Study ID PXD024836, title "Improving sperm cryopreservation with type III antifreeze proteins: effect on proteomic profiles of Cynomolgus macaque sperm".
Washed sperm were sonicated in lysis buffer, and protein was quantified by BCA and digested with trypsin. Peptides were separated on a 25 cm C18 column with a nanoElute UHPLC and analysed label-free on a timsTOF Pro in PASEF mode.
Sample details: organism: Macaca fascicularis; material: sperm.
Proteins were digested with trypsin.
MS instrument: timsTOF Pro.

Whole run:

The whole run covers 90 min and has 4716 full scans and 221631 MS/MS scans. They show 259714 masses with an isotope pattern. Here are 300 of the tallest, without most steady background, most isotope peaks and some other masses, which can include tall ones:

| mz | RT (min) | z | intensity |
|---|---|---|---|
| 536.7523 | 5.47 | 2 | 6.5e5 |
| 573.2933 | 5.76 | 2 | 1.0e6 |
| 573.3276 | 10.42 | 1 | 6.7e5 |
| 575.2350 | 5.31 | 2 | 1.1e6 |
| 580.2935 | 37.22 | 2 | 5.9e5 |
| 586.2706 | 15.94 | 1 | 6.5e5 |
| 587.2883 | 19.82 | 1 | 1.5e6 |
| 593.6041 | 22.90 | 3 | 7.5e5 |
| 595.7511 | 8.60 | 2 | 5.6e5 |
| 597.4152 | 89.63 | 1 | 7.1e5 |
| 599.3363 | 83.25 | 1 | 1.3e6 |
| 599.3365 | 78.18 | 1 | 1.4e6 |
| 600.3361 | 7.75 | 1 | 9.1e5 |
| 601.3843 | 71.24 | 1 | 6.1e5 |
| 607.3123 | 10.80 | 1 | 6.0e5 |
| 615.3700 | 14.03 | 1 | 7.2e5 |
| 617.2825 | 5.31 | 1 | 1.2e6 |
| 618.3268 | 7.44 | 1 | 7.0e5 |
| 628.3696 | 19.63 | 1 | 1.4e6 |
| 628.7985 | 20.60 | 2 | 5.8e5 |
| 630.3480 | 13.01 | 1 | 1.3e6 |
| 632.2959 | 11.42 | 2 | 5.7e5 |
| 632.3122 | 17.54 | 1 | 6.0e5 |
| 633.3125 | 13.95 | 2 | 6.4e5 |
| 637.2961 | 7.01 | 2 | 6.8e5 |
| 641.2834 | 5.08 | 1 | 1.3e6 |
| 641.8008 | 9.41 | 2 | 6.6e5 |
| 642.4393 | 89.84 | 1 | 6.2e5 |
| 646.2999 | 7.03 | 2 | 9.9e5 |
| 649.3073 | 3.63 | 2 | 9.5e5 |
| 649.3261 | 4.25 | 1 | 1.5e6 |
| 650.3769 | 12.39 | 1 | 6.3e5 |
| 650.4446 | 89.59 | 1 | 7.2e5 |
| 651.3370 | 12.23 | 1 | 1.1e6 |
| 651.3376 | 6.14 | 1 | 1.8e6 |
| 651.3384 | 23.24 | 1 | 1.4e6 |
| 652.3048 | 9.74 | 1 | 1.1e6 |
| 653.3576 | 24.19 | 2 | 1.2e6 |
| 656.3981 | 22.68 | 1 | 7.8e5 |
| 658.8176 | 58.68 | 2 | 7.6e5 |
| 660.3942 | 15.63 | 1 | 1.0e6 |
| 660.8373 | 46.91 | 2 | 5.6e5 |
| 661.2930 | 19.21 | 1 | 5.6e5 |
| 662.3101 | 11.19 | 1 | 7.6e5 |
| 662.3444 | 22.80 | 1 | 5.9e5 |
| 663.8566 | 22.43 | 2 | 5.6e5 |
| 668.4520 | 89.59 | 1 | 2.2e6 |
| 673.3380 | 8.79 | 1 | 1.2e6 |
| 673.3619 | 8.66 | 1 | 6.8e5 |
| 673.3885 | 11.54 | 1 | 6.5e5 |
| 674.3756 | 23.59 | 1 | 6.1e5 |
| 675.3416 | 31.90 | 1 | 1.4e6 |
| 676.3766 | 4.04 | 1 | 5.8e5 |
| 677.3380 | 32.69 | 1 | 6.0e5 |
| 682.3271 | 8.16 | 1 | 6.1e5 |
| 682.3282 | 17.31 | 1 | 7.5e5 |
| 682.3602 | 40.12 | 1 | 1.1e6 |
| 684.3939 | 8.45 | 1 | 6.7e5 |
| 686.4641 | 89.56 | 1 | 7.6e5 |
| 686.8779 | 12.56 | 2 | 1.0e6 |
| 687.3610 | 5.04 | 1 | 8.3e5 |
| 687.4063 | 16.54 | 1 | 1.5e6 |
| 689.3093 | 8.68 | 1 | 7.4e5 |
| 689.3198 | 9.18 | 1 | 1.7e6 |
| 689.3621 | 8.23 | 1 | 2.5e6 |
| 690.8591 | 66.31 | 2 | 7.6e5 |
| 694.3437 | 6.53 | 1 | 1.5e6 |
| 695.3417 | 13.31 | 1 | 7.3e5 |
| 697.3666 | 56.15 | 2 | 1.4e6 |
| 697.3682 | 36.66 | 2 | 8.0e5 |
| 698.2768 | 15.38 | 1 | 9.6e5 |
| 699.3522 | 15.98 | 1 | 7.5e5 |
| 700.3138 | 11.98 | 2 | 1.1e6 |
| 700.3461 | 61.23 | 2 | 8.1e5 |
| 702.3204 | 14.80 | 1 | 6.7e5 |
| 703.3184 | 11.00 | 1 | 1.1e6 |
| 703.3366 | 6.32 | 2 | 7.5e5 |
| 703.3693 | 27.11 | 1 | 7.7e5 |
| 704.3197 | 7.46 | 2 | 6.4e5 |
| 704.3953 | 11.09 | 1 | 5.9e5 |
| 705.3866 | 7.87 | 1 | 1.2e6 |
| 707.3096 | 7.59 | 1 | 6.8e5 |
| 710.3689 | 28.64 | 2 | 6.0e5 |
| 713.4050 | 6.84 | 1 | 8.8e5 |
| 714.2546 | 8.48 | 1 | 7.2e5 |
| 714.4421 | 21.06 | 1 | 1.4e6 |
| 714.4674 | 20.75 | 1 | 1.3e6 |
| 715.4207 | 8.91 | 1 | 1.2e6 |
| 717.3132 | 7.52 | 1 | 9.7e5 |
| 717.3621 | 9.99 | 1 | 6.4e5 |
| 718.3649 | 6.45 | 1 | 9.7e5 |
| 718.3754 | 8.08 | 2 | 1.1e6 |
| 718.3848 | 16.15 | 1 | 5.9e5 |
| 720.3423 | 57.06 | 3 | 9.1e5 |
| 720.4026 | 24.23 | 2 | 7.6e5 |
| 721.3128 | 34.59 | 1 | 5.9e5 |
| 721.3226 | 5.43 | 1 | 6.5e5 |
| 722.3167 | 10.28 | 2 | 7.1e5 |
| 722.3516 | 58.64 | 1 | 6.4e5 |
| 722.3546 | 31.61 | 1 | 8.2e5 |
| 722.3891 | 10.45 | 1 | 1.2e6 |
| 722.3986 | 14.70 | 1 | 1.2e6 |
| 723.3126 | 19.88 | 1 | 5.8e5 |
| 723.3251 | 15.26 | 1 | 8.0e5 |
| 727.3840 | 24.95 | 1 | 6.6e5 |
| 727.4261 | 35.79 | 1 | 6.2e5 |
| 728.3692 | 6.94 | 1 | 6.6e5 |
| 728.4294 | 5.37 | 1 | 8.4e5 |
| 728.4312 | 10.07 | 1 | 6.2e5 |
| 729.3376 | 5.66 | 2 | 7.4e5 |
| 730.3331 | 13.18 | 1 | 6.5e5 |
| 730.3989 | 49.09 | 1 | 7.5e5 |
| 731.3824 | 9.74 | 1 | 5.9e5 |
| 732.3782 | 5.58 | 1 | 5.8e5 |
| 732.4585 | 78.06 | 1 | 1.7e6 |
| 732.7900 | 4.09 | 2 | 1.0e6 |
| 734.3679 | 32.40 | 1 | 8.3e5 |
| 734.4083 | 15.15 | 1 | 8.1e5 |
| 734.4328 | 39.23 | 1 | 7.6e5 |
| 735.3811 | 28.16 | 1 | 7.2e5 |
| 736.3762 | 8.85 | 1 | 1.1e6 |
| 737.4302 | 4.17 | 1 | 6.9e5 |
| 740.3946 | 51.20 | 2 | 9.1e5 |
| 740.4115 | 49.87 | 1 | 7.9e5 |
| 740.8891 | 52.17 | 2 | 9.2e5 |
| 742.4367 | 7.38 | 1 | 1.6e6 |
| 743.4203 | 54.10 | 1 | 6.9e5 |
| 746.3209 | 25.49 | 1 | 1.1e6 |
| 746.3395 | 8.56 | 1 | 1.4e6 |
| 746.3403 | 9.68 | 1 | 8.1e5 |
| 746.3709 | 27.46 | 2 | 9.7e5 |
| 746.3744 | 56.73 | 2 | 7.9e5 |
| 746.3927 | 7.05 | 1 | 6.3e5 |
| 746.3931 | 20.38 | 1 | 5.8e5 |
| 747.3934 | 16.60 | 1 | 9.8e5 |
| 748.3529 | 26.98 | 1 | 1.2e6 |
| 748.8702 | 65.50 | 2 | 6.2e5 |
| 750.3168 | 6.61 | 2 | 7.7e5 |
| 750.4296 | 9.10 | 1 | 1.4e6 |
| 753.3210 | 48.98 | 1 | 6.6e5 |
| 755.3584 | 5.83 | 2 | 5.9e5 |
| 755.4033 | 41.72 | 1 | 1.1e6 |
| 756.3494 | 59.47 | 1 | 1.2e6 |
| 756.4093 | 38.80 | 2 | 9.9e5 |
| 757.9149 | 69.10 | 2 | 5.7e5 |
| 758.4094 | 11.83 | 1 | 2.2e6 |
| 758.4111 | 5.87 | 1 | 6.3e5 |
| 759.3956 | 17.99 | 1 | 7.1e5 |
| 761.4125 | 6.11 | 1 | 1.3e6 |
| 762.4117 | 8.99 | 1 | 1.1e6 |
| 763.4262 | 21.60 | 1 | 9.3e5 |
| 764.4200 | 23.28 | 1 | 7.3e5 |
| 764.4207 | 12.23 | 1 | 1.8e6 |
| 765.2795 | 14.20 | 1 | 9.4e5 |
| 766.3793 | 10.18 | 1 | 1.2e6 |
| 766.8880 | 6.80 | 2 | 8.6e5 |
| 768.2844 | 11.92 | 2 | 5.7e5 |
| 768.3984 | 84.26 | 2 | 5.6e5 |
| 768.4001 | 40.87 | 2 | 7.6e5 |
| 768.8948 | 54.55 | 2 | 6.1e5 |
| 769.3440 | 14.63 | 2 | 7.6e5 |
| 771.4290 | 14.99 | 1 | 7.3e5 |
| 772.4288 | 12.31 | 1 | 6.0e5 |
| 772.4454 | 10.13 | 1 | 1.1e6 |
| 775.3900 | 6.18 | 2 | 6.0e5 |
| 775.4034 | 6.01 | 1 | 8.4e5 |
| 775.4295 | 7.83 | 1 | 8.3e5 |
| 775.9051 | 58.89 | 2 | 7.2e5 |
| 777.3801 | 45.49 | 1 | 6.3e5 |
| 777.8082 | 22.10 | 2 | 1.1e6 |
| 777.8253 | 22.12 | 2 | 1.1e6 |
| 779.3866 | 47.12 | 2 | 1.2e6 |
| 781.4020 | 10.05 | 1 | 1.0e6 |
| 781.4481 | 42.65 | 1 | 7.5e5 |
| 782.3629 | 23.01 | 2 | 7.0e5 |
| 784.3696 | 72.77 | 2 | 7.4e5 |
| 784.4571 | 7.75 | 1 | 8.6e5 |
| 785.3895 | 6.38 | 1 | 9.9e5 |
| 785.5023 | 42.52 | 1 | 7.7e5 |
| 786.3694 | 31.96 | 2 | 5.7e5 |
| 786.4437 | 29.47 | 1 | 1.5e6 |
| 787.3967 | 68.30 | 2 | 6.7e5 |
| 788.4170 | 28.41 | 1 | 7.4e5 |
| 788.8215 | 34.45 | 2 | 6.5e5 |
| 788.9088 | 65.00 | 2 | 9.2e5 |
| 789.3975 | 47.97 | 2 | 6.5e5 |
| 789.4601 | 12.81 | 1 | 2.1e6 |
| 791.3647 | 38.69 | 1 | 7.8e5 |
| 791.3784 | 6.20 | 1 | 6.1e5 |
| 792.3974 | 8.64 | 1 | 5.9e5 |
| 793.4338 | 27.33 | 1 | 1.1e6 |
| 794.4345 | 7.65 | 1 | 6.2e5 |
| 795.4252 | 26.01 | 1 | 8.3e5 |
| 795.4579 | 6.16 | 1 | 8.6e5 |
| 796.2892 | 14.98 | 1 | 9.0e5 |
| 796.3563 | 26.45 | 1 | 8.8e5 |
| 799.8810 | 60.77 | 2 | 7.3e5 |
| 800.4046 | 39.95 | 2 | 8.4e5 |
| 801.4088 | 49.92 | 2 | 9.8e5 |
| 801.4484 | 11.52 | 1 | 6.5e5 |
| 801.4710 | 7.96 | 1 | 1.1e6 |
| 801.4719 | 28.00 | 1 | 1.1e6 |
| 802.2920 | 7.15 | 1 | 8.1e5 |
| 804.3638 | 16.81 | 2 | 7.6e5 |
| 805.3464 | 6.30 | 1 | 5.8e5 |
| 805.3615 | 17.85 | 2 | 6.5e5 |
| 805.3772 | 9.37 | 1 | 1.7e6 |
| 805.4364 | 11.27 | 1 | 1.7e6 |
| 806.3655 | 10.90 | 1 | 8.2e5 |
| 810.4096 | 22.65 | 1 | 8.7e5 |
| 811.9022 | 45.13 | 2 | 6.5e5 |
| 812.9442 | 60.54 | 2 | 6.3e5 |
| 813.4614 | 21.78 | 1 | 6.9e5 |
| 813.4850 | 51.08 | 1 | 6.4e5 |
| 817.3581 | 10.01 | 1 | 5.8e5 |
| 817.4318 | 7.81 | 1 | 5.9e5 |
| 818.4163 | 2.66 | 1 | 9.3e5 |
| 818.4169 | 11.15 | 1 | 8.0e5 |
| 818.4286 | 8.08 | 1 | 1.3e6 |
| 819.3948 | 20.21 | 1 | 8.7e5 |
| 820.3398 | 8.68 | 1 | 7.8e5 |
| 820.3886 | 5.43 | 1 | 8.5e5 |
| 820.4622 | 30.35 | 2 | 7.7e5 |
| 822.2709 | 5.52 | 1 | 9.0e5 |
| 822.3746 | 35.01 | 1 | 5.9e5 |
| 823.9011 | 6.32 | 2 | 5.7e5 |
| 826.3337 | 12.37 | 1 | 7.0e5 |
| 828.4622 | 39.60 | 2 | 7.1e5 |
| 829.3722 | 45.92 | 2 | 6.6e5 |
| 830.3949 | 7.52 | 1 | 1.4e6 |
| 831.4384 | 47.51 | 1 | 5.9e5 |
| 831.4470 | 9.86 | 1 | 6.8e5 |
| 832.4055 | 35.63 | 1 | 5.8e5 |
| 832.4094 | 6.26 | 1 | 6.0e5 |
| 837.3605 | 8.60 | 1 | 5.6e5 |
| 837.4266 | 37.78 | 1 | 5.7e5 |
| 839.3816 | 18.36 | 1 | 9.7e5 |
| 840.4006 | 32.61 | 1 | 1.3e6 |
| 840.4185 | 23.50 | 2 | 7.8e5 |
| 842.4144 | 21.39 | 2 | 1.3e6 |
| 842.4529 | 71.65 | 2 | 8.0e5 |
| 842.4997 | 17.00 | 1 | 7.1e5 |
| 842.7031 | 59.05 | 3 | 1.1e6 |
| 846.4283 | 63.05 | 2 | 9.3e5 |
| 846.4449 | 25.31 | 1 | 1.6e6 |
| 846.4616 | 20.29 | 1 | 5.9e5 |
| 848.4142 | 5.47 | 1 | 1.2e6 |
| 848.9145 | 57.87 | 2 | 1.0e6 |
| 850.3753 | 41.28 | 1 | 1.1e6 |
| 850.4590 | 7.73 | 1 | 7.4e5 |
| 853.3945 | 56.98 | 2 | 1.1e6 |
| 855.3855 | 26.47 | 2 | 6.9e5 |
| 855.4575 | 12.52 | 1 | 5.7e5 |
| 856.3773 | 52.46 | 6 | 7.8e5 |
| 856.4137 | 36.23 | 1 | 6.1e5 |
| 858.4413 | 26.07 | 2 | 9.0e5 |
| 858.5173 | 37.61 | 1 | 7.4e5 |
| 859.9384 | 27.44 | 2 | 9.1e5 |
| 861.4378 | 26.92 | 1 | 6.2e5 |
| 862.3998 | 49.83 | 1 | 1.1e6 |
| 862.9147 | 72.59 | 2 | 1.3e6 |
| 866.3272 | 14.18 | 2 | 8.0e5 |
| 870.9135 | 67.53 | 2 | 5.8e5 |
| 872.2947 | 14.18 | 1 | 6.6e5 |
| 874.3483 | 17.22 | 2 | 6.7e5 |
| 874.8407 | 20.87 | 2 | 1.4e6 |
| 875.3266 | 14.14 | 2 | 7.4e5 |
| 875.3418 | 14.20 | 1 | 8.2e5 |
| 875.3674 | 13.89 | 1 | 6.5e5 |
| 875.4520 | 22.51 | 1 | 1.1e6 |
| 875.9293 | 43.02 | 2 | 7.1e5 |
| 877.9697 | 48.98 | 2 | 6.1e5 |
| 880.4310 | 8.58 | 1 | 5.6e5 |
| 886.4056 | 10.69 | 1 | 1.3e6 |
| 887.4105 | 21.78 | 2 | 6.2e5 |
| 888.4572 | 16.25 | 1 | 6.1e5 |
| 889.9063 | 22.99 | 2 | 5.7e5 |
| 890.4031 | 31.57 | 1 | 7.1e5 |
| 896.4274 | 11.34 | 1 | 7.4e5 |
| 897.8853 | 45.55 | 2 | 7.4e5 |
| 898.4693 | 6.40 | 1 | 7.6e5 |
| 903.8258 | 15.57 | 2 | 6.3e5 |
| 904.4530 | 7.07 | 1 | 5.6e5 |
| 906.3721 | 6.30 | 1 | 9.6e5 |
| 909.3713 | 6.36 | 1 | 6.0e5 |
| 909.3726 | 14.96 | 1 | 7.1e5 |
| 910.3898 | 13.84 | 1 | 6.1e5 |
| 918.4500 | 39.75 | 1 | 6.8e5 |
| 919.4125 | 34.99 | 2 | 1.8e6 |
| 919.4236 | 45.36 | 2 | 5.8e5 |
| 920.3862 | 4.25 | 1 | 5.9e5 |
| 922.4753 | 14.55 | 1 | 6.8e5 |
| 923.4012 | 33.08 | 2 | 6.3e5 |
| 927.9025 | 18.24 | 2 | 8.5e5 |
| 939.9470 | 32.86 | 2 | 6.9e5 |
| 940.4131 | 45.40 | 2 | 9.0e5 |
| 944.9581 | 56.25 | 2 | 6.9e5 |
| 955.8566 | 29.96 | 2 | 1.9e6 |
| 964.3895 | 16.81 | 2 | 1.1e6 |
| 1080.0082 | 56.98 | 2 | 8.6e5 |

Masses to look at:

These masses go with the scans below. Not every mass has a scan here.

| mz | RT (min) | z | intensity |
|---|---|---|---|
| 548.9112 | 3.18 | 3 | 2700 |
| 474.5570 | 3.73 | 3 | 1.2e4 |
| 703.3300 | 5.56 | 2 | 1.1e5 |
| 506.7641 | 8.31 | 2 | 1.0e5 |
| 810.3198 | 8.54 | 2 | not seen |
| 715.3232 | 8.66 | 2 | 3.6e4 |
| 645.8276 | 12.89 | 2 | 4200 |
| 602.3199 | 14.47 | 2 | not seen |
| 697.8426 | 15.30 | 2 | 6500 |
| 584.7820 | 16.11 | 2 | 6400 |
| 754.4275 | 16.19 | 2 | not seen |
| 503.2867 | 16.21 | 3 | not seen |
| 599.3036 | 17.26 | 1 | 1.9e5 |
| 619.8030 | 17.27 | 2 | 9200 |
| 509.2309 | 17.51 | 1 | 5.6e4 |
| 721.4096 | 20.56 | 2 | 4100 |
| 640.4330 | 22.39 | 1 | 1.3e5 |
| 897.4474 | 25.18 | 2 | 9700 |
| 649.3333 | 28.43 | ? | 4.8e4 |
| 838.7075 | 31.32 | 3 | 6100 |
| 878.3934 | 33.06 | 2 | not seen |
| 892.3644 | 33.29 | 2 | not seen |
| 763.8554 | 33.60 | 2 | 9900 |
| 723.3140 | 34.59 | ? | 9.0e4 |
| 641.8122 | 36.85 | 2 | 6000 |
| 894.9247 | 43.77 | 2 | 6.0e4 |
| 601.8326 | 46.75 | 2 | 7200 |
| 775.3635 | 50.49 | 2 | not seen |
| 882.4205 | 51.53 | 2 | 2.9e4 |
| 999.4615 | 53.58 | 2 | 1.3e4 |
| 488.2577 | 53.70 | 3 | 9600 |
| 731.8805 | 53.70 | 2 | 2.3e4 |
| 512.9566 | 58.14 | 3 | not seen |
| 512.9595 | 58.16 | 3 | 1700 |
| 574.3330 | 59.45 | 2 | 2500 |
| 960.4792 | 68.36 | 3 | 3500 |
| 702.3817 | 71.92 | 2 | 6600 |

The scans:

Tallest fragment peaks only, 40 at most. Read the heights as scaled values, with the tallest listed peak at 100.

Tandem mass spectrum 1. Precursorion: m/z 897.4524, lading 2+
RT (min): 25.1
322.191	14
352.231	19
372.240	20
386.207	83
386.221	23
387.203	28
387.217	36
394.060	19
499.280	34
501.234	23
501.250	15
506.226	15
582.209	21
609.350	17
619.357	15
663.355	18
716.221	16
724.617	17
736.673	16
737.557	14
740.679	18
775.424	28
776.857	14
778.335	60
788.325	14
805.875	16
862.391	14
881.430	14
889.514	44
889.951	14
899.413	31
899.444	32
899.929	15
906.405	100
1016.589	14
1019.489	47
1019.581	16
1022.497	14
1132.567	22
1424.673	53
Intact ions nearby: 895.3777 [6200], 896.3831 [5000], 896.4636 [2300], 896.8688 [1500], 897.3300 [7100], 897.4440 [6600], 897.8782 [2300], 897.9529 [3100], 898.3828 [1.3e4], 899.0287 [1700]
Peak labels: b_3-H2O (352.231), y_3 (386.221), b_4 (499.280), y_4 (501.234), y_8-H2O 2+ (501.250), b_6 (775.424), y_12 2+ (776.857), y_6 (778.335), y_7 (906.405), b_8 (1016.589), y_8 (1019.489), y_9 (1132.567), y_11 (1424.673)
Ranked matches:
#1 LKQEYLLQYNDPNR - almost certain

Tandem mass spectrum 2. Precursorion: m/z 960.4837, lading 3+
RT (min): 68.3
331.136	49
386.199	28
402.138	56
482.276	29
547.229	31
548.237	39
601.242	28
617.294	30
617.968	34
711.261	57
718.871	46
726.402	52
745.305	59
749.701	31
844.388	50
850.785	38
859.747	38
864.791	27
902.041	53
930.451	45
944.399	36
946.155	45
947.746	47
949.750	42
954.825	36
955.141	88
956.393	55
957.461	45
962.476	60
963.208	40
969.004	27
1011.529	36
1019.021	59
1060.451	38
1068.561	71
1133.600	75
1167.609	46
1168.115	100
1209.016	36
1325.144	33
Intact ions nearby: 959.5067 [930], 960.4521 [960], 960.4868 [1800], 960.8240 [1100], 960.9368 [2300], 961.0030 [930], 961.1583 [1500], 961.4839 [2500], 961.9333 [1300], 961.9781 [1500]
Peak labels: y_4 (482.276), y_13 2+ (718.871), b_8 (844.388), p-NH3 3+ (954.825), y_21 2+ (1167.609), y_21 2+ isotope (1168.115)
Ranked matches:
#1 AC[Carbamidomethyl]VNTAQVLPFLEPC[Carbamidomethyl]TQQVLGAHIGR - about even

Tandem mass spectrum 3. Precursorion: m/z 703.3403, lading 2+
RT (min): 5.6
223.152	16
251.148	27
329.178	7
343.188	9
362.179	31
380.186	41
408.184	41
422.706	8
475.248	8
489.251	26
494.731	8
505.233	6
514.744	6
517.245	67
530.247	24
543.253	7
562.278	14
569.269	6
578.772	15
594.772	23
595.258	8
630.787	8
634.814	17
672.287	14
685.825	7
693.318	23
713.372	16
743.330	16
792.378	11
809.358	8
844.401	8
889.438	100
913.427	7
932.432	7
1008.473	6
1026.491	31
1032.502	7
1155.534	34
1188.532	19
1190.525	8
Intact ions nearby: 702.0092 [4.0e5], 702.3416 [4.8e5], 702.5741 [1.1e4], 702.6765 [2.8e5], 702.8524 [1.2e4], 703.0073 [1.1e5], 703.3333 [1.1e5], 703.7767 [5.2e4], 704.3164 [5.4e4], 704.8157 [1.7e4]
Peak labels: a_2 (223.152), b_2 (251.148), y_3-H2O (329.178), b_3-H2O (362.179), b_3 (380.186), b_7 2+ (422.706), y_5 (475.248), a_4 (489.251), b_9 2+ (494.731), y_10-NH3 2+ (505.233), b_4 (517.245), b_10 2+ (530.247), PVMSGA internal (543.253), y_6 (562.278), y_11-H2O 2+ (569.269), b_11 2+ (594.772), y_12 2+ (634.814), y_7 (693.318), b_6 (713.372), y_8 (792.378), b_7 (844.401), y_9 (889.438), b_8-H2O (913.427), y_10-H2O (1008.473), y_10 (1026.491), y_11 (1155.534), b_11 (1188.532)
Ranked matches:
#1 HIEHPVMSGAEAK - almost certain

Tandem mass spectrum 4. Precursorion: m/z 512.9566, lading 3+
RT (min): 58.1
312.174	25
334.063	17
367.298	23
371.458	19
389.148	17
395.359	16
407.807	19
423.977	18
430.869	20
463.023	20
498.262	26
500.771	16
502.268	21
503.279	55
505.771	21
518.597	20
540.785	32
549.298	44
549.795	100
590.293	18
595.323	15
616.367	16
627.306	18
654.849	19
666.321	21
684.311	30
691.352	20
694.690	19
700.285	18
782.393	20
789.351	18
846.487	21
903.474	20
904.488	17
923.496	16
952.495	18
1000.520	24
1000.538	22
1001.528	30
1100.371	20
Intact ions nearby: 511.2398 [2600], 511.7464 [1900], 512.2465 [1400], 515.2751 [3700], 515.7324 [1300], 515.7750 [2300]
Peak labels: y_10 2+ (500.771), y_5 (503.279), y_11-NH3 2+ (540.785), y_11 2+ (549.298), PPGT[Dehydrated]FL internal (595.323), y_6 (616.367), PGT[Dehydrated]FLE internal (627.306), y_9 (903.474), b_9-NH3 (904.488), y_10 (1000.538)
Ranked matches:
#1 VILNPPGT[Dehydrated]FLEGVAK - about even

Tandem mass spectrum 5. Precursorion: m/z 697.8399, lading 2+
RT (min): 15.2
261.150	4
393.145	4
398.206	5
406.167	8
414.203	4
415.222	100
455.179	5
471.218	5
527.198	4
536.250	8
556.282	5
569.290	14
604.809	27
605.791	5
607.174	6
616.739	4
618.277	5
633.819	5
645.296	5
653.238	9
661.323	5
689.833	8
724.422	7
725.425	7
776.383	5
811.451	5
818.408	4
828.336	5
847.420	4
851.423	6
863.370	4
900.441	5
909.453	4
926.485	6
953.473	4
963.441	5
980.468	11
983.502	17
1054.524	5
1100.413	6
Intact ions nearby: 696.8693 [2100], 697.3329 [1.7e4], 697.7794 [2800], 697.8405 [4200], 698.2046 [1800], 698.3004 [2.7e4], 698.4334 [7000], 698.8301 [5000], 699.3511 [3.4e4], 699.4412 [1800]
Peak labels: y_2 (261.150), y_4-NH3 (398.206), y_4 (415.222), y_11 2+ (556.282), y_12 2+ (604.809), b_7-H2O (653.238), y_7 (724.422), y_8 (811.451), b_9-H2O (863.370), y_9-NH3 (909.453), y_9 (926.485), b_10-NH3 (963.441), b_10 (980.468), y_10 (983.502)
Ranked matches:
#1 EGPQGDSPLVPGNK - highly likely

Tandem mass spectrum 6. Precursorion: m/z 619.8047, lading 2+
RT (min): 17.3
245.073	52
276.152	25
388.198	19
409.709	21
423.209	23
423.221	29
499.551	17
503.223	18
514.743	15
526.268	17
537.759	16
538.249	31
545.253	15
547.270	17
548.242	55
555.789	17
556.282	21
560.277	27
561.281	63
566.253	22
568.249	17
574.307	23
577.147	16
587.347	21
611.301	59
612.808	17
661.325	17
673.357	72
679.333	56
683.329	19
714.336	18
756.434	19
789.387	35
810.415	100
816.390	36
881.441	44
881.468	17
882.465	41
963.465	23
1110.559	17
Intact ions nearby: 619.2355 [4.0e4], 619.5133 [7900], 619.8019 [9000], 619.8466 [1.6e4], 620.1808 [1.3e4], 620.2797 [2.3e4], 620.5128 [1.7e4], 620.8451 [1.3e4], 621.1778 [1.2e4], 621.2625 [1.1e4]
Peak labels: b_2 (245.073), y_2 (276.152), y_3 (423.221), b_5-H2O (548.242), y_4 (560.277), b_5 (566.253), p-NH3 2+ (611.301), b_6-H2O (661.325), y_5 (673.357), b_6 (679.333), y_6 (810.415), b_7 (816.390), y_7 (881.441), b_8 (963.465)
Ranked matches:
#1 EDLAHLHFEK - almost certain

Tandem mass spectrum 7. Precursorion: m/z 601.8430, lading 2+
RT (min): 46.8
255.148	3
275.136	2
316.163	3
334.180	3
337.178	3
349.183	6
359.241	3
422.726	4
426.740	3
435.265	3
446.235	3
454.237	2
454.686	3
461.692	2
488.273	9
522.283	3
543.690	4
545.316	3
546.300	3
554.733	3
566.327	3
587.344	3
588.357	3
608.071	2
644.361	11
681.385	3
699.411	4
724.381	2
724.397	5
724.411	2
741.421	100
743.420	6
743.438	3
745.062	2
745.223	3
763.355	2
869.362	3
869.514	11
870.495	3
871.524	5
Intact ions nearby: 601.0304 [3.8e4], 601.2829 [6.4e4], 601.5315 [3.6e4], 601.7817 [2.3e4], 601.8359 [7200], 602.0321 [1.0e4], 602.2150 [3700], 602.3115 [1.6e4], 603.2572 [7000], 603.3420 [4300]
Peak labels: b_3-H2O (316.163), b_3 (334.180), GYK internal (349.183), y_3 (359.241), b_8 2+ (422.726), y_8-NH3 2+ (426.740), y_8 2+ (435.265), GYKP internal (446.235), y_4 (488.273), y_10 2+ (545.316), y_5 (587.344), y_6 (644.361), y_7-NH3 (724.397), y_7 (741.421), y_8 (869.514)
Ranked matches:
#1 LGYKPGVEAIR - almost certain

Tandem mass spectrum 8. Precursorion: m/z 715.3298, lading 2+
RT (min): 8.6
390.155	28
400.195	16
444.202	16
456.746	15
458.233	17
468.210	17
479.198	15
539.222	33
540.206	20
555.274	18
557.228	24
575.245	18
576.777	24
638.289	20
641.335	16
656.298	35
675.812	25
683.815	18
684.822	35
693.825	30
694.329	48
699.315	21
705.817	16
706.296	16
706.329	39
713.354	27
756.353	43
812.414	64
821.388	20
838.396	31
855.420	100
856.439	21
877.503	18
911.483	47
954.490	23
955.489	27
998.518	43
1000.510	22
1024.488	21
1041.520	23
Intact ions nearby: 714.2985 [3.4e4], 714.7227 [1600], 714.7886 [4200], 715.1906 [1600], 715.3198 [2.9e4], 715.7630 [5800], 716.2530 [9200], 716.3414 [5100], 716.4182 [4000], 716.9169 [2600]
Peak labels: b_5-H2O (557.228), b_5 (575.245), y_10-NH3 2+ (576.777), y_5 (641.335), b_6-H2O (656.298), p-H2O 2+ (706.329), y_6 (756.353), y_7-NH3 (838.396), y_7 (855.420), y_8 (954.490), y_8 isotope (955.489), y_9-NH3 (1024.488), y_9 (1041.520)
Ranked matches:
#1 EMQSVVDAK[Carbamyl]HDK - less likely

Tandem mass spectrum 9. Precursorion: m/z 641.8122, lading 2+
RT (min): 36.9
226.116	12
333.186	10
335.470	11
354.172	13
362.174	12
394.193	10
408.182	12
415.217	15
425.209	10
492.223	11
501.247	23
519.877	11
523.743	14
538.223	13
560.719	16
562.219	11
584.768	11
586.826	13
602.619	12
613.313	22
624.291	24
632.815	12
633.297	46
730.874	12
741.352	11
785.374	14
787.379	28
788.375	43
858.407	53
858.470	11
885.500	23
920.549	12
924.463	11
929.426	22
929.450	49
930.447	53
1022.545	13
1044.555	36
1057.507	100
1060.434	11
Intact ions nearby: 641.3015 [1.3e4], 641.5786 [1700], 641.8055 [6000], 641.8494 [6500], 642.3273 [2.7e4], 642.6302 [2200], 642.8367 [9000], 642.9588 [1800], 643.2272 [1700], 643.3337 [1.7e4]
Peak labels: b_2 (226.116), b_3 (354.172), y_7 2+ (394.193), b_4-NH3 (408.182), b_4 (425.209), y_11-NH3 2+ (584.768), y_5 (613.313), p-H2O 2+ (632.815), p-NH3 2+ (633.297), y_7 (787.379), y_8 (858.407), y_9 (929.450), y_9 isotope (930.447), y_10 (1057.507)
Ranked matches:
#1 PQQAASSFGPHR - highly likely

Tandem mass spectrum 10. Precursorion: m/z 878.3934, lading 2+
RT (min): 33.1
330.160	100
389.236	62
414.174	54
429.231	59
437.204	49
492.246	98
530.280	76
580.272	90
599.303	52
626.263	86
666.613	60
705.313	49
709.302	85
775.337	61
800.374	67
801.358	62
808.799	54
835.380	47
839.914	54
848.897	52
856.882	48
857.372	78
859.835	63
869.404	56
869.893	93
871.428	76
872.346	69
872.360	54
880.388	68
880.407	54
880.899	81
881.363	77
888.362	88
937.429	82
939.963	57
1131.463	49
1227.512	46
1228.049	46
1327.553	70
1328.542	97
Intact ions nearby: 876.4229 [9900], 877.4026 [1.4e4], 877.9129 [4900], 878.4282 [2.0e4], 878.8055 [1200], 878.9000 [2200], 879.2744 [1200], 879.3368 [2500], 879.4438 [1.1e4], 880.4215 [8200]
Peak labels: b_3 (330.160), b_4 (429.231), b_5 (530.280), y_5 (580.272), b_6-H2O (599.303), y_13-NH3 2+ (705.313), y_6 (709.302), b_8-H2O (801.358), p-H2O 2+ (869.404), p-NH3 2+ (869.893), y_8 (937.429), y_12 (1327.553)
Ranked matches:
#1 SIEVTSDSDLESMTNK - more likely than not

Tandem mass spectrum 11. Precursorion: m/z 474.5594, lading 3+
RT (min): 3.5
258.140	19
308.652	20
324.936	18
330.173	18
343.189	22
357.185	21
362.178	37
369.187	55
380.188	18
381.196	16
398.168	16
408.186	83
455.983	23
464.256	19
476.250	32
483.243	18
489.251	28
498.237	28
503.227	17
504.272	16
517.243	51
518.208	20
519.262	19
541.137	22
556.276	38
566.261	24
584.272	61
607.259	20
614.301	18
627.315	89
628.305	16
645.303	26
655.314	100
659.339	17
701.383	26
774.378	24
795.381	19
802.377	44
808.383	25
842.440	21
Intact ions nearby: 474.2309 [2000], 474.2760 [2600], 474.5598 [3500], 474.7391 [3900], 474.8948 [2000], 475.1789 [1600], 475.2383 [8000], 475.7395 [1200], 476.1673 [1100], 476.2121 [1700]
Compared with scan 3, this peptide measures about 15.99 Da heavier. Shared peaks include that scan's b_3 and b_4. Shifted by that mass: that scan's y_8 to 808.383.
Peak labels: b_6 2+ (357.185), b_3-H2O (362.178), b_3 (380.188), a_4 (489.251), b_4 (517.243), b_5 (614.301), y_8 (808.383)
Ranked matches:
#1 HIEHPVM[Oxidation]SGAEAK - highly likely

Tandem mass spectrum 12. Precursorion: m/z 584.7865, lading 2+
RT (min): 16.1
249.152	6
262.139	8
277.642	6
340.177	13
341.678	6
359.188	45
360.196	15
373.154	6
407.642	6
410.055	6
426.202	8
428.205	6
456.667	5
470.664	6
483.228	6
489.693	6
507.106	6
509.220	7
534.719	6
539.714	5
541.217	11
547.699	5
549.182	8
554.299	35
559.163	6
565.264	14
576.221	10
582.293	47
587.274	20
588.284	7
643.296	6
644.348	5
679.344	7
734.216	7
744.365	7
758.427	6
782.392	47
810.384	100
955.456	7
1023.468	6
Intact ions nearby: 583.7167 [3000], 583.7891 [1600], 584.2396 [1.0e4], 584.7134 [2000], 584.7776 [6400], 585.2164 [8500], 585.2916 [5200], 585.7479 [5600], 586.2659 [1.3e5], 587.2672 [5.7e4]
Peak labels: y_2 (262.139), b_7 2+ (340.177), y_3 (359.188), b_4 (426.202), b_5 (483.228), a_6 (554.299), b_6-NH3 (565.264), b_6 (582.293), y_5 (587.274), b_7 (679.344), a_8 (782.392), b_8 (810.384), y_9 (955.456)
Ranked matches:
#1 GRPDGVPMPDK - almost certain

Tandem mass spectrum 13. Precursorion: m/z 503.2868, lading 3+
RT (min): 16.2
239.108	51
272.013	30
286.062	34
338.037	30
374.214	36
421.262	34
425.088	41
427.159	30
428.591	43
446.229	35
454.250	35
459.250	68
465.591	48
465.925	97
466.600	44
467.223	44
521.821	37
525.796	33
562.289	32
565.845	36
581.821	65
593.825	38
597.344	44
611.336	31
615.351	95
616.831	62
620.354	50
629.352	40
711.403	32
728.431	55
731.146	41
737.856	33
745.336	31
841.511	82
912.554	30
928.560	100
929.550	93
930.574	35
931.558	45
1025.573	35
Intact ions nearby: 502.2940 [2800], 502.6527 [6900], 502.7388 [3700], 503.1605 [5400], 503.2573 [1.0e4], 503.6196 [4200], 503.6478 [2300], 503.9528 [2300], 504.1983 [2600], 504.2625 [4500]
Peak labels: y_7 2+ (421.262), y_4 (459.250), y_12 3+ (465.591), b_4 (467.223), b_5-H2O (562.289), y_5-H2O (597.344), y_5 (615.351), y_11-H2O 2+ (620.354), y_11 2+ (629.352), y_6-NH3 (711.403), y_6 (728.431), y_7 (841.511), y_8 (928.560)
Ranked matches:
#1 IHESLSLLRPQSK - almost certain

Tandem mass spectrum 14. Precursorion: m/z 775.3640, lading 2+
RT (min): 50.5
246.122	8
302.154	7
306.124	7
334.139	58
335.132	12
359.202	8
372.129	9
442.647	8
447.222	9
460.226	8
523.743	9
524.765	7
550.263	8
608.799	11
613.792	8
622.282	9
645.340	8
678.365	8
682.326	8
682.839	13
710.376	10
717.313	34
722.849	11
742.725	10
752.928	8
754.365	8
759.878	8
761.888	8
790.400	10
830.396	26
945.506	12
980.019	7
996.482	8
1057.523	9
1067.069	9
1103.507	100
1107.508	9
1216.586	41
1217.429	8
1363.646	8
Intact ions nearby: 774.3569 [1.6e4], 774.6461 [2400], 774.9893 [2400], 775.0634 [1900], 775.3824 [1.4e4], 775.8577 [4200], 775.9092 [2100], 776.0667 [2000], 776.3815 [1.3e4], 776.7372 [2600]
Peak labels: b_3 (334.139), b_4 (447.222), y_8 2+ (523.743), y_10 2+ (608.799), y_11 2+ (682.326), y_5 (717.313), y_6 (830.396), b_9 (996.482), y_9 (1103.507), b_10-H2O (1107.508), y_10 (1216.586), y_11 (1363.646)
Ranked matches:
#1 DAFLGS[Dehydrated]FLYEYSR - highly likely

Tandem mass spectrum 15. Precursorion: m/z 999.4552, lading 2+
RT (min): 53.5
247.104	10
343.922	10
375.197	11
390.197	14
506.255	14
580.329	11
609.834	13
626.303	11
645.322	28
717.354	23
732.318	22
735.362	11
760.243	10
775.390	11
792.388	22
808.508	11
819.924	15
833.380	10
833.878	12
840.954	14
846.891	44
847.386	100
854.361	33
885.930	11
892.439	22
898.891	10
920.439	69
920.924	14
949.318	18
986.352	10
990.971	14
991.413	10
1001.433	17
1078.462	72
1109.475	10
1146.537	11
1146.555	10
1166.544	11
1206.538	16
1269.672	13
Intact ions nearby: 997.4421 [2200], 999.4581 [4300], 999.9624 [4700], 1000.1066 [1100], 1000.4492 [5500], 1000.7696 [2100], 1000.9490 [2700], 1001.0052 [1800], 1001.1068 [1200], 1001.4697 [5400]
Peak labels: LEF internal (390.197), b_6 (645.322), b_7 (792.388), y_14 2+ (846.891), b_8 (920.439), p-NH3 2+ (990.971), y_9 (1078.462), y_10 (1206.538)
Ranked matches:
#1 TGFPLEFQPQPYSDESR - about even

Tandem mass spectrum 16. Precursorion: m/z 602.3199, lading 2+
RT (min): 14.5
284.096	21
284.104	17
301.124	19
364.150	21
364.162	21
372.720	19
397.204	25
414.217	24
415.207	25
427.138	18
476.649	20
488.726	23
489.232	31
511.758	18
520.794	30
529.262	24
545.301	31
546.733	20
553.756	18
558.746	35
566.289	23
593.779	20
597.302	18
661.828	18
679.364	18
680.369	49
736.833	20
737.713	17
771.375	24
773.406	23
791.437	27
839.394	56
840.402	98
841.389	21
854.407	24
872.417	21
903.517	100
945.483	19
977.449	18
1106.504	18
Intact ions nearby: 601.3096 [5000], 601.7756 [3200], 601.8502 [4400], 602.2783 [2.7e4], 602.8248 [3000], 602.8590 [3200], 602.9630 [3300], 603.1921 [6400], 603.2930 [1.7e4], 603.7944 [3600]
Peak labels: b_2 (301.124), b_3 (414.217), y_9 2+ (520.794), b_9 2+ (529.262), b_6 (771.375), y_7-NH3 (773.406), b_7-H2O (854.407), b_7 (872.417), y_8 (903.517)
Ranked matches:
#1 YHLTQQTKGK - almost certain

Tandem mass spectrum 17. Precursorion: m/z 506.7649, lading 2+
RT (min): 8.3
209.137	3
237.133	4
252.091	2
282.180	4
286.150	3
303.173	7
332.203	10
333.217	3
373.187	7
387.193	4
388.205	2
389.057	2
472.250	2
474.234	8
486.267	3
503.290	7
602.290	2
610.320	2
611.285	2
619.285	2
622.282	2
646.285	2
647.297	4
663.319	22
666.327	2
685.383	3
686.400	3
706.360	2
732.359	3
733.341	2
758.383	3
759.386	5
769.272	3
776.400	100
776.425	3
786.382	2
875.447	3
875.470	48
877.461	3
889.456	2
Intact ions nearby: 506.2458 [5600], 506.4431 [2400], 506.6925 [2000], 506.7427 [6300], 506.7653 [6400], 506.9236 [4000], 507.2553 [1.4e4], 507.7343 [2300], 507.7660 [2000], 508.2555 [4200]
Peak labels: a_2 (209.137), b_2 (237.133), y_2-NH3 (286.150), y_2 (303.173), b_3-H2O (332.203), VLC[Carbamidomethyl] internal (373.187), y_3-NH3 (387.193), LC[Carbamidomethyl]VT internal (474.234), y_4-NH3 (486.267), y_4 (503.290), y_5 (663.319), y_6 (776.400), y_7 (875.470)
Ranked matches:
#1 HVLC[Carbamidomethyl]VTQR - almost certain

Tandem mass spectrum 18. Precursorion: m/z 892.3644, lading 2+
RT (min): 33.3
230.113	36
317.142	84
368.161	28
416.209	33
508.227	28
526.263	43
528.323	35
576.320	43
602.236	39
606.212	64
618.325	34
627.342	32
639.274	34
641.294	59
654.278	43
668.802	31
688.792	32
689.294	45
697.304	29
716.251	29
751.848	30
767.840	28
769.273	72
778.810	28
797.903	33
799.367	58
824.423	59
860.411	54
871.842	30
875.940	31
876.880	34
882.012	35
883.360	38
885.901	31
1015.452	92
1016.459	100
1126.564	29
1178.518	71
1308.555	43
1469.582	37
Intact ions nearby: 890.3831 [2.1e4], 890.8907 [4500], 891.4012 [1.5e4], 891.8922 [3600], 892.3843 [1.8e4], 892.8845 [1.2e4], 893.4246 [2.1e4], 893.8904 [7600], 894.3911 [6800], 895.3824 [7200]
Peak labels: y_2 (230.113), y_3 (317.142), b_8 2+ (508.227), b_4 (526.263), y_5 (606.212), b_5 (641.294), b_10 2+ (654.278), y_6 (769.273), p-H2O 2+ (883.360), b_8 (1015.452), b_8 isotope (1016.459), b_9 (1178.518)
Ranked matches:
#1 HFIQDTC[Carbamidomethyl]LYEC[Carbamidomethyl]SPN - highly likely

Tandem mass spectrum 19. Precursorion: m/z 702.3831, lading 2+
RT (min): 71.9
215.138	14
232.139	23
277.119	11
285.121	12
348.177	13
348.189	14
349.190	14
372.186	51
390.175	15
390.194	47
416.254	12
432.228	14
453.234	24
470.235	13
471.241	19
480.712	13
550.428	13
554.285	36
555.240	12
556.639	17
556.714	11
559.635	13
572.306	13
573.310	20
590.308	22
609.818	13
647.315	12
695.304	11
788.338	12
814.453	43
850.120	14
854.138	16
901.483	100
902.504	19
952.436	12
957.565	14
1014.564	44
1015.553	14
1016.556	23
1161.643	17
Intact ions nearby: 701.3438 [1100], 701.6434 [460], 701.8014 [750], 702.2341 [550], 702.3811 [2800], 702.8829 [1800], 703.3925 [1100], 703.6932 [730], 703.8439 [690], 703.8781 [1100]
Peak labels: a_2 (215.138), y_2 (232.139), FLS internal (348.189), b_3-H2O (372.186), b_3 (390.194), IPC[Carbamidomethyl]V internal (470.235), b_5-H2O (572.306), b_5 (590.308), y_7 (814.453), y_8 (901.483), y_9 (1014.564), y_10 (1161.643)
Ranked matches:
#1 ELFLSIPC[Carbamidomethyl]VLGR - about even
#2 EIFLSIPC[Carbamidomethyl]VLGR - about even
I/L variants: identical fragment masses.

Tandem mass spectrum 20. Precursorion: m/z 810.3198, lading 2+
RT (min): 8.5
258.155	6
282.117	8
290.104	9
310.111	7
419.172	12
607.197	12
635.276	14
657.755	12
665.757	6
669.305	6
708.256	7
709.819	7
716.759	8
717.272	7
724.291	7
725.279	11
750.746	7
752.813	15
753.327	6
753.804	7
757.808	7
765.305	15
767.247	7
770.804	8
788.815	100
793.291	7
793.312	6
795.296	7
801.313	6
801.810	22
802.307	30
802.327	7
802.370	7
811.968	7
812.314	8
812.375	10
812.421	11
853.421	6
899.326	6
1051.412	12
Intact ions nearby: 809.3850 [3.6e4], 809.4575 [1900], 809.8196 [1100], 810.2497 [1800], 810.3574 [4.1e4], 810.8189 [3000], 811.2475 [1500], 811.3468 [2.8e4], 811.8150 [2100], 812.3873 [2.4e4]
Peak labels: a_3 (282.117), b_3 (310.111), b_5 (607.197), y_10 2+ (724.291), y_11 2+ (752.813), b_6 (767.247), p-H2O 2+ (801.313), p-NH3 2+ (801.810), p-NH3 2+ isotope (802.307), y_6 (853.421), b_8 (1051.412)
Ranked matches:
#1 DGHHC[Carbamidomethyl]C[Carbamidomethyl]LK[Carbamyl]C[Carbamidomethyl]FDK - highly likely

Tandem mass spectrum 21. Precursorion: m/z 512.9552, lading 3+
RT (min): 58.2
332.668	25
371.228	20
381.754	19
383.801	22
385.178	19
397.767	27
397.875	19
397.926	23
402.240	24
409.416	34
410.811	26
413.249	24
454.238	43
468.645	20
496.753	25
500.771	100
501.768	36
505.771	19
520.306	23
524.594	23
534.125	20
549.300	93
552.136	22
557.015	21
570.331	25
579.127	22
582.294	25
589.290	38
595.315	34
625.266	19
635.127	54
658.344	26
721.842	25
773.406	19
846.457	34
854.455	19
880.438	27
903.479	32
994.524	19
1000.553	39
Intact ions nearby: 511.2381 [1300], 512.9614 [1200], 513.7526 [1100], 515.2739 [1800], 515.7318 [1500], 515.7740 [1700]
Peak labels: none
Ranked matches: no reliable match

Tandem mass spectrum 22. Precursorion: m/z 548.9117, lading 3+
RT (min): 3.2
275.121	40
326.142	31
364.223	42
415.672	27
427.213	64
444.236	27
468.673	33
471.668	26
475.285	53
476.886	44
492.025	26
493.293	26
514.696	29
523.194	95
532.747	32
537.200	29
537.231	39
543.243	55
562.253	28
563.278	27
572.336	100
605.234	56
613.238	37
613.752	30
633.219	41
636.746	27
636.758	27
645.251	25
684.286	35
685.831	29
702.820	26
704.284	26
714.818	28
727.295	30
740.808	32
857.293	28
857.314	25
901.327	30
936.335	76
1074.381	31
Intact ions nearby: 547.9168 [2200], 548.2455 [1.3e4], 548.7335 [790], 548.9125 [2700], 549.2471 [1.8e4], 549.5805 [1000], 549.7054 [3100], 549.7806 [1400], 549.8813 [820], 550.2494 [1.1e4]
Peak labels: TSH internal (326.142), b_8 2+ (468.673), y_4 (475.285), y_12 3+ (476.886), b_9 2+ (537.200), y_5 (572.336), b_12-NH3 2+ (684.286), b_13-H2O 2+ (740.808), b_8 (936.335)
Ranked matches:
#1 DTSHHDQDHPTLNK - about even

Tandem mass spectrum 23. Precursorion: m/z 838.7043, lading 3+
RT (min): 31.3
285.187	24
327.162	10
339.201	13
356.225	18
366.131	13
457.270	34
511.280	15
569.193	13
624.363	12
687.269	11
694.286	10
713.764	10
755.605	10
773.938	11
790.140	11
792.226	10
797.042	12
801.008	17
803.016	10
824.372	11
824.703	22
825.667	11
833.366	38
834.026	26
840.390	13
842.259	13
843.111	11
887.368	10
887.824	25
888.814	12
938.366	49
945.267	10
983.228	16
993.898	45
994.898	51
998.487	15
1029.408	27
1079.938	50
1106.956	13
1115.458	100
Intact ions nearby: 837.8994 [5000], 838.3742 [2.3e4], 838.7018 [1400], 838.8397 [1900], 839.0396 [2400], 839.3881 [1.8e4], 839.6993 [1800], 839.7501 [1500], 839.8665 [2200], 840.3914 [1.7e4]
Peak labels: b_2 (285.187), b_3-NH3 (339.201), b_3 (356.225), b_4 (457.270), b_5-NH3 (511.280), b_6-NH3 (624.363), y_21 3+ (801.008), y_8 (887.368), y_15 2+ (887.824), y_17 2+ (993.898), y_18 2+ (1029.408), y_19 2+ (1079.938), y_20 2+ (1115.458)
Ranked matches:
#1 IK[Carbamyl]ATALVC[Carbamidomethyl]SEYTC[Carbamidomethyl]SGHGVC[Carbamidomethyl]DSR - about even

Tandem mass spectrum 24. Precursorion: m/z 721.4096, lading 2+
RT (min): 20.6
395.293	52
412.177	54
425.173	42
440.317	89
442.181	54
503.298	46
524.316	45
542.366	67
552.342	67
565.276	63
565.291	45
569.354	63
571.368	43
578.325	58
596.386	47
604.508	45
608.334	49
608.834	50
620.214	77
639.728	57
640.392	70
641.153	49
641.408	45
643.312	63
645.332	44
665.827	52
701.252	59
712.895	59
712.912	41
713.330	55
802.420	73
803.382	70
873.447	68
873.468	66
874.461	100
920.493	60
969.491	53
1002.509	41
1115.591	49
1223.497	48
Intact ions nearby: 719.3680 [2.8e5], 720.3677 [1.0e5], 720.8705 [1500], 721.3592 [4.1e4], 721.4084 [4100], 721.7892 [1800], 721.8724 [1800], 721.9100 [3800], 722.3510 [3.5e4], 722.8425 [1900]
Peak labels: EAPN internal (412.177), b_4 (440.317), b_5-NH3 (552.342), b_5 (569.354), b_6 (640.392), p-NH3 2+ (712.895), y_7 (802.420), y_8 (873.468), y_9 (1002.509), y_10 (1115.591)
Ranked matches:
#1 KVVLEAPNETTLK - highly likely

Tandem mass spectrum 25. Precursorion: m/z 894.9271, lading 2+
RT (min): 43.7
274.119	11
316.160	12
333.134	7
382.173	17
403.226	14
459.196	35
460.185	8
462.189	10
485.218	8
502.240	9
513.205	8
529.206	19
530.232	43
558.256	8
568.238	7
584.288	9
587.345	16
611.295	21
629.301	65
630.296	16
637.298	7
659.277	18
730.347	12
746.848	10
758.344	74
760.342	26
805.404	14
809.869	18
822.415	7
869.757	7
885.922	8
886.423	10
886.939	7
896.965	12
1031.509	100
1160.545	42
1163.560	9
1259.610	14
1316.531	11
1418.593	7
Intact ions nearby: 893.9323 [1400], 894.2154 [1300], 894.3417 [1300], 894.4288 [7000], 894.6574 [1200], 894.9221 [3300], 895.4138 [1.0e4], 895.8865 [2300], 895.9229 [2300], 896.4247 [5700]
Peak labels: y_3 (403.226), b_5 (459.196), a_6 (502.240), b_6 (530.232), y_5 (587.345), b_7-H2O (611.295), b_7 (629.301), a_8 (730.347), b_8 (758.344), y_7 (805.404), y_15 2+ (809.869), p-H2O 2+ (885.922), p-NH3 2+ (886.423), y_9 (1031.509), y_10 (1160.545), y_11 (1259.610)
Ranked matches:
#1 AVGAC[Carbamidomethyl]AVEPESMAIIDR - highly likely

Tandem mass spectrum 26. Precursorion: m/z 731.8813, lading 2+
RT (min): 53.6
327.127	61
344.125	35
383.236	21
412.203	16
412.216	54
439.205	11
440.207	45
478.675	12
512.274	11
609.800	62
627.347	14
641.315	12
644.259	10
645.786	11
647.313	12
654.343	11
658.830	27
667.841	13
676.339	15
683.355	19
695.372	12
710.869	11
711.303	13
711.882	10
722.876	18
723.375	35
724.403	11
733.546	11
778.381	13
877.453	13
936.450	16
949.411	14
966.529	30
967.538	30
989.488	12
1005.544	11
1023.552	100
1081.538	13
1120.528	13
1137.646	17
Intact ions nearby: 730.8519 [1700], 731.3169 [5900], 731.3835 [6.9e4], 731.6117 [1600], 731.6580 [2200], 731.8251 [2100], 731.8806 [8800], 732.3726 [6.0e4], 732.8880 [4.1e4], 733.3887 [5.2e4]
Peak labels: b_4 (327.127), y_3 (383.236), a_5 (412.216), b_5 (440.207), b_13 2+ (658.830), y_13 2+ (683.355), p-H2O 2+ (722.876), p-NH3 2+ (723.375), y_8 (966.529), y_8 isotope (967.538), y_9-H2O (1005.544), y_9 (1023.552)
Ranked matches:
#1 PGDGIGPELMLHVK - highly likely

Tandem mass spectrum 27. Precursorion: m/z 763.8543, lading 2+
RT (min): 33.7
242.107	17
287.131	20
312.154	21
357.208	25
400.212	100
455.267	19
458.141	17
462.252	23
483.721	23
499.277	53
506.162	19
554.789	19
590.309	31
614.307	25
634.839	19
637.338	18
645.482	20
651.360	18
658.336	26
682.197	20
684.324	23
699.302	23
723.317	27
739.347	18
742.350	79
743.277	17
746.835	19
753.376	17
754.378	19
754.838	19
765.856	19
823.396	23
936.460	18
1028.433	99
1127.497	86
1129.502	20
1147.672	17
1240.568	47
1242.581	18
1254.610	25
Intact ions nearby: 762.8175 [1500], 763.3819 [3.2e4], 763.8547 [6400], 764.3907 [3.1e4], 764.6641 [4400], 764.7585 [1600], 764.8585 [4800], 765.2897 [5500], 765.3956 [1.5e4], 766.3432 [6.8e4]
Peak labels: b_2 (287.131), b_3 (400.212), y_4 (462.252), b_4 (499.277), y_5 (590.309), b_5 (614.307), y_6 (753.376), p-H2O 2+ (754.838), y_8 (1028.433), y_9 (1127.497), y_10 (1240.568)
Ranked matches:
#1 DK[Carbamyl]LVDC[Carbamidomethyl]YQDISK - more likely than not
#2 [Carbamyl]-DKLVDC[Carbamidomethyl]YQDISK - less likely
Same sequence; the site is what is uncertain.

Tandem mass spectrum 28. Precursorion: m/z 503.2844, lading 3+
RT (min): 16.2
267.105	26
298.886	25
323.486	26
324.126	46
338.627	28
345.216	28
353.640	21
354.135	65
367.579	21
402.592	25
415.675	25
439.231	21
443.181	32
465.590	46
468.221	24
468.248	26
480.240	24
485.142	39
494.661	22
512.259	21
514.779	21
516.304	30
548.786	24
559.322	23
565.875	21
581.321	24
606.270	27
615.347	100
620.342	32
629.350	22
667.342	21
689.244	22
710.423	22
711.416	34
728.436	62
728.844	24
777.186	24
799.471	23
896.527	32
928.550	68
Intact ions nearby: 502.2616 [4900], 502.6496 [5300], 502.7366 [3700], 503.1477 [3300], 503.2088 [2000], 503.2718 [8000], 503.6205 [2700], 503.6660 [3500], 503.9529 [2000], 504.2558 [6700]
Same precursor as scan 13 and at about the same time. Shared peaks include scan 13's y_5, y_6, y_8, y_11 2+ and y_12 3+.
Peak labels: HES internal (354.135), y_12 3+ (465.590), b_9-H2O 2+ (516.304), y_5 (615.347), y_11-H2O 2+ (620.342), y_11 2+ (629.350), b_6 (667.342), y_6-H2O (710.423), y_6-NH3 (711.416), y_6 (728.436), y_8 (928.550)
Ranked matches:
#1 IHESLSLLRPQSK - highly likely

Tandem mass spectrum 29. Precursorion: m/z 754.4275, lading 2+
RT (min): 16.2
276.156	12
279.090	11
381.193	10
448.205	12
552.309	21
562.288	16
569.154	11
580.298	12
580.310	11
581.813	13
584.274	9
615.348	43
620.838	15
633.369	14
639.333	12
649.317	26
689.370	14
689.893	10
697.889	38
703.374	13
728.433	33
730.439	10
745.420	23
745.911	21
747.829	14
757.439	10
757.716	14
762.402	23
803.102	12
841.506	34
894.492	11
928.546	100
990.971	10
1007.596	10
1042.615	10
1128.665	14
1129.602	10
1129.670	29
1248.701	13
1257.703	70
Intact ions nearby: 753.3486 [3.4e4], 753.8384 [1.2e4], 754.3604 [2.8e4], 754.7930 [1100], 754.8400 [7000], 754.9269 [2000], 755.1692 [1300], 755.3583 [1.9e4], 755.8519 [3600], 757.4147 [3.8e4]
Same neutral mass as scan 13, in a different charge state and at about the same time. The peaks in common include scan 13's y_5, y_6, y_7 and y_8.
Peak labels: a_5 (552.309), b_5-H2O (562.288), b_5 (580.310), y_5 (615.348), y_11-NH3 2+ (620.838), b_6-H2O (649.317), y_12-NH3 2+ (689.370), y_12 2+ (697.889), y_6 (728.433), p-H2O 2+ (745.420), p-NH3 2+ (745.911), b_7-H2O (762.402), y_7 (841.506), y_8 (928.546), y_10 (1128.665), b_10-NH3 (1129.602), y_11 (1257.703)
Ranked matches:
#1 IHESLSLLRPQSK - almost certain

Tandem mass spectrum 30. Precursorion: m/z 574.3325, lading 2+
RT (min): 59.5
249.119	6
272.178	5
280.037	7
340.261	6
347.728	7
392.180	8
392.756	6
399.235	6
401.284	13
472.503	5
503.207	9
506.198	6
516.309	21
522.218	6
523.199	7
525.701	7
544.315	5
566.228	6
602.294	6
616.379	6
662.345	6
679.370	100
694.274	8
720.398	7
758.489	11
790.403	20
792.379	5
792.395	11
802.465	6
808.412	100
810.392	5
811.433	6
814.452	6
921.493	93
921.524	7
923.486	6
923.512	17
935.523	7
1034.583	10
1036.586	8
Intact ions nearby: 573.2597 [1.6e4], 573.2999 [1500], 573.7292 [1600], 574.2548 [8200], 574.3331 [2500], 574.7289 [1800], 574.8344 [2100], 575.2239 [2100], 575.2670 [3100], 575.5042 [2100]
Peak labels: b_3 (340.261), YDL internal (392.180), y_3 (401.284), y_4 (516.309), y_5-NH3 (662.345), y_5 (679.370), y_6-H2O (790.403), y_6 (808.412), y_7 (921.493), y_8 (1034.583)
Ranked matches:
#1 LLIEYDLLR - almost certain

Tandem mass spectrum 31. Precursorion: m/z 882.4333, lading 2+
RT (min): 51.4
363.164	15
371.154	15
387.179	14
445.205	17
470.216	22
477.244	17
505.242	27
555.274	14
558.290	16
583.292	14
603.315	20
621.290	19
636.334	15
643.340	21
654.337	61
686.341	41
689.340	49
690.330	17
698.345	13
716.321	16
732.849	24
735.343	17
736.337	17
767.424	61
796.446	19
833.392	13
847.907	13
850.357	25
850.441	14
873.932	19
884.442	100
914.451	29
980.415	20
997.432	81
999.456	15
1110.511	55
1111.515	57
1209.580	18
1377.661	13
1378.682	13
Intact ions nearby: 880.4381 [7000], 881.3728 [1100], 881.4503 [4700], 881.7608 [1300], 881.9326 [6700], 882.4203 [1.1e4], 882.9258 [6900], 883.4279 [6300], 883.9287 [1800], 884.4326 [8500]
Peak labels: DSPA internal (371.154), b_4 (387.179), y_4 (477.244), b_6 (555.274), y_6 (621.290), b_7-H2O (636.334), PAVIFD internal (643.340), b_7 (654.337), y_13 2+ (689.340), y_14 2+ (732.849), y_7 (735.343), b_8 (767.424), y_8 (850.357), y_9-NH3 (980.415), y_9 (997.432), y_10 (1110.511), y_10 isotope (1111.515), y_11 (1209.580), y_13 (1377.661)
Ranked matches:
#1 ALDSPAVIFDNGSGLC[Carbamidomethyl]K - highly likely

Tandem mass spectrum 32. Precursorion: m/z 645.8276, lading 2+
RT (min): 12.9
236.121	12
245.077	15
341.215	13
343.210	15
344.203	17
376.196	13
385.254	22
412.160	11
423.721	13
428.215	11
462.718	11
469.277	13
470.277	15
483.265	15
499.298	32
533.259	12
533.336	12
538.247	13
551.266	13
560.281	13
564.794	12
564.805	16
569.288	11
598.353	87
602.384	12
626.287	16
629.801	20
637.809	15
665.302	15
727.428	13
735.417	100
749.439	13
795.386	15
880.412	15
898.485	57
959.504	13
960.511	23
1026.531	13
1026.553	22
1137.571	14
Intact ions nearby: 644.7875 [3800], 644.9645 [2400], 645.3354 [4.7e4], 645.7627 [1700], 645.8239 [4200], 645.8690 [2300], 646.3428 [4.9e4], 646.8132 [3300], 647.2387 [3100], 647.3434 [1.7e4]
Peak labels: y_3 (385.254), y_4 (499.298), y_6 (735.417), y_7 (898.485), y_8 (1026.553)
Ranked matches:
#1 YTQYHVNPLR - almost certain

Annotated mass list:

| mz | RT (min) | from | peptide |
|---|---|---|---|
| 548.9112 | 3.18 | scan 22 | DTSHHDQDHPTLNK (uncertain) |
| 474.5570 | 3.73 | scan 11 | HIEHPVM[Oxidation]SGAEAK |
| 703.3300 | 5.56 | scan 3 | HIEHPVMSGAEAK |
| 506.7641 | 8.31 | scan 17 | HVLC[Carbamidomethyl]VTQR |
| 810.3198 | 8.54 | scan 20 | DGHHC[Carbamidomethyl]C[Carbamidomethyl]LK[Carbamyl]C[Carbamidomethyl]FDK |
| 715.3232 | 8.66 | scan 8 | EMQSVVDAK[Carbamyl]HDK (only a guess) |
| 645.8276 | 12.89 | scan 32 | YTQYHVNPLR |
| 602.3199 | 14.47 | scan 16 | YHLTQQTKGK |
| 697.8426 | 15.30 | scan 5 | EGPQGDSPLVPGNK |
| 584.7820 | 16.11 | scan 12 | GRPDGVPMPDK |
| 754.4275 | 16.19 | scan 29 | IHESLSLLRPQSK |
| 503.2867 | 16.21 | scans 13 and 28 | IHESLSLLRPQSK |
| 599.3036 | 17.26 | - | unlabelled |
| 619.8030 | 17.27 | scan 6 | EDLAHLHFEK |
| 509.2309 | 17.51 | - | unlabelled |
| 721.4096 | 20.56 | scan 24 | KVVLEAPNETTLK |
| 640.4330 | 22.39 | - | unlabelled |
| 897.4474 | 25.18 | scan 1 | LKQEYLLQYNDPNR |
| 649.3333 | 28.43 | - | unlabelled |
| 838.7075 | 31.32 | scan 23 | IK[Carbamyl]ATALVC[Carbamidomethyl]SEYTC[Carbamidomethyl]SGHGVC[Carbamidomethyl]DSR (only a guess) |
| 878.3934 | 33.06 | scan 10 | SIEVTSDSDLESMTNK (uncertain) |
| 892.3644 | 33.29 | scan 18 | HFIQDTC[Carbamidomethyl]LYEC[Carbamidomethyl]SPN |
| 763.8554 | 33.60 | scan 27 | DK[Carbamyl]LVDC[Carbamidomethyl]YQDISK (site uncertain) |
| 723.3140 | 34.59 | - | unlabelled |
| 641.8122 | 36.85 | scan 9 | PQQAASSFGPHR |
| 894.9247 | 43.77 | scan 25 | AVGAC[Carbamidomethyl]AVEPESMAIIDR |
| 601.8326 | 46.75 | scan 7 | LGYKPGVEAIR |
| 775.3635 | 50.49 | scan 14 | DAFLGS[Dehydrated]FLYEYSR |
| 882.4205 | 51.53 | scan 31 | ALDSPAVIFDNGSGLC[Carbamidomethyl]K |
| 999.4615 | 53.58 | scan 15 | TGFPLEFQPQPYSDESR (only a guess) |
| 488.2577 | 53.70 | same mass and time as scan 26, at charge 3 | PGDGIGPELMLHVK |
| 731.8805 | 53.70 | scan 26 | PGDGIGPELMLHVK |
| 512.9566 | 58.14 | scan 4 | VILNPPGT[Dehydrated]FLEGVAK (only a guess) |
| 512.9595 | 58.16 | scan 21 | unlabelled |
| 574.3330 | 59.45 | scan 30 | LLIEYDLLR |
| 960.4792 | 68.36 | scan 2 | AC[Carbamidomethyl]VNTAQVLPFLEPC[Carbamidomethyl]TQQVLGAHIGR (uncertain) |
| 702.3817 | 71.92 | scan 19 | ELFLSIPC[Carbamidomethyl]VLGR (I or L uncertain) |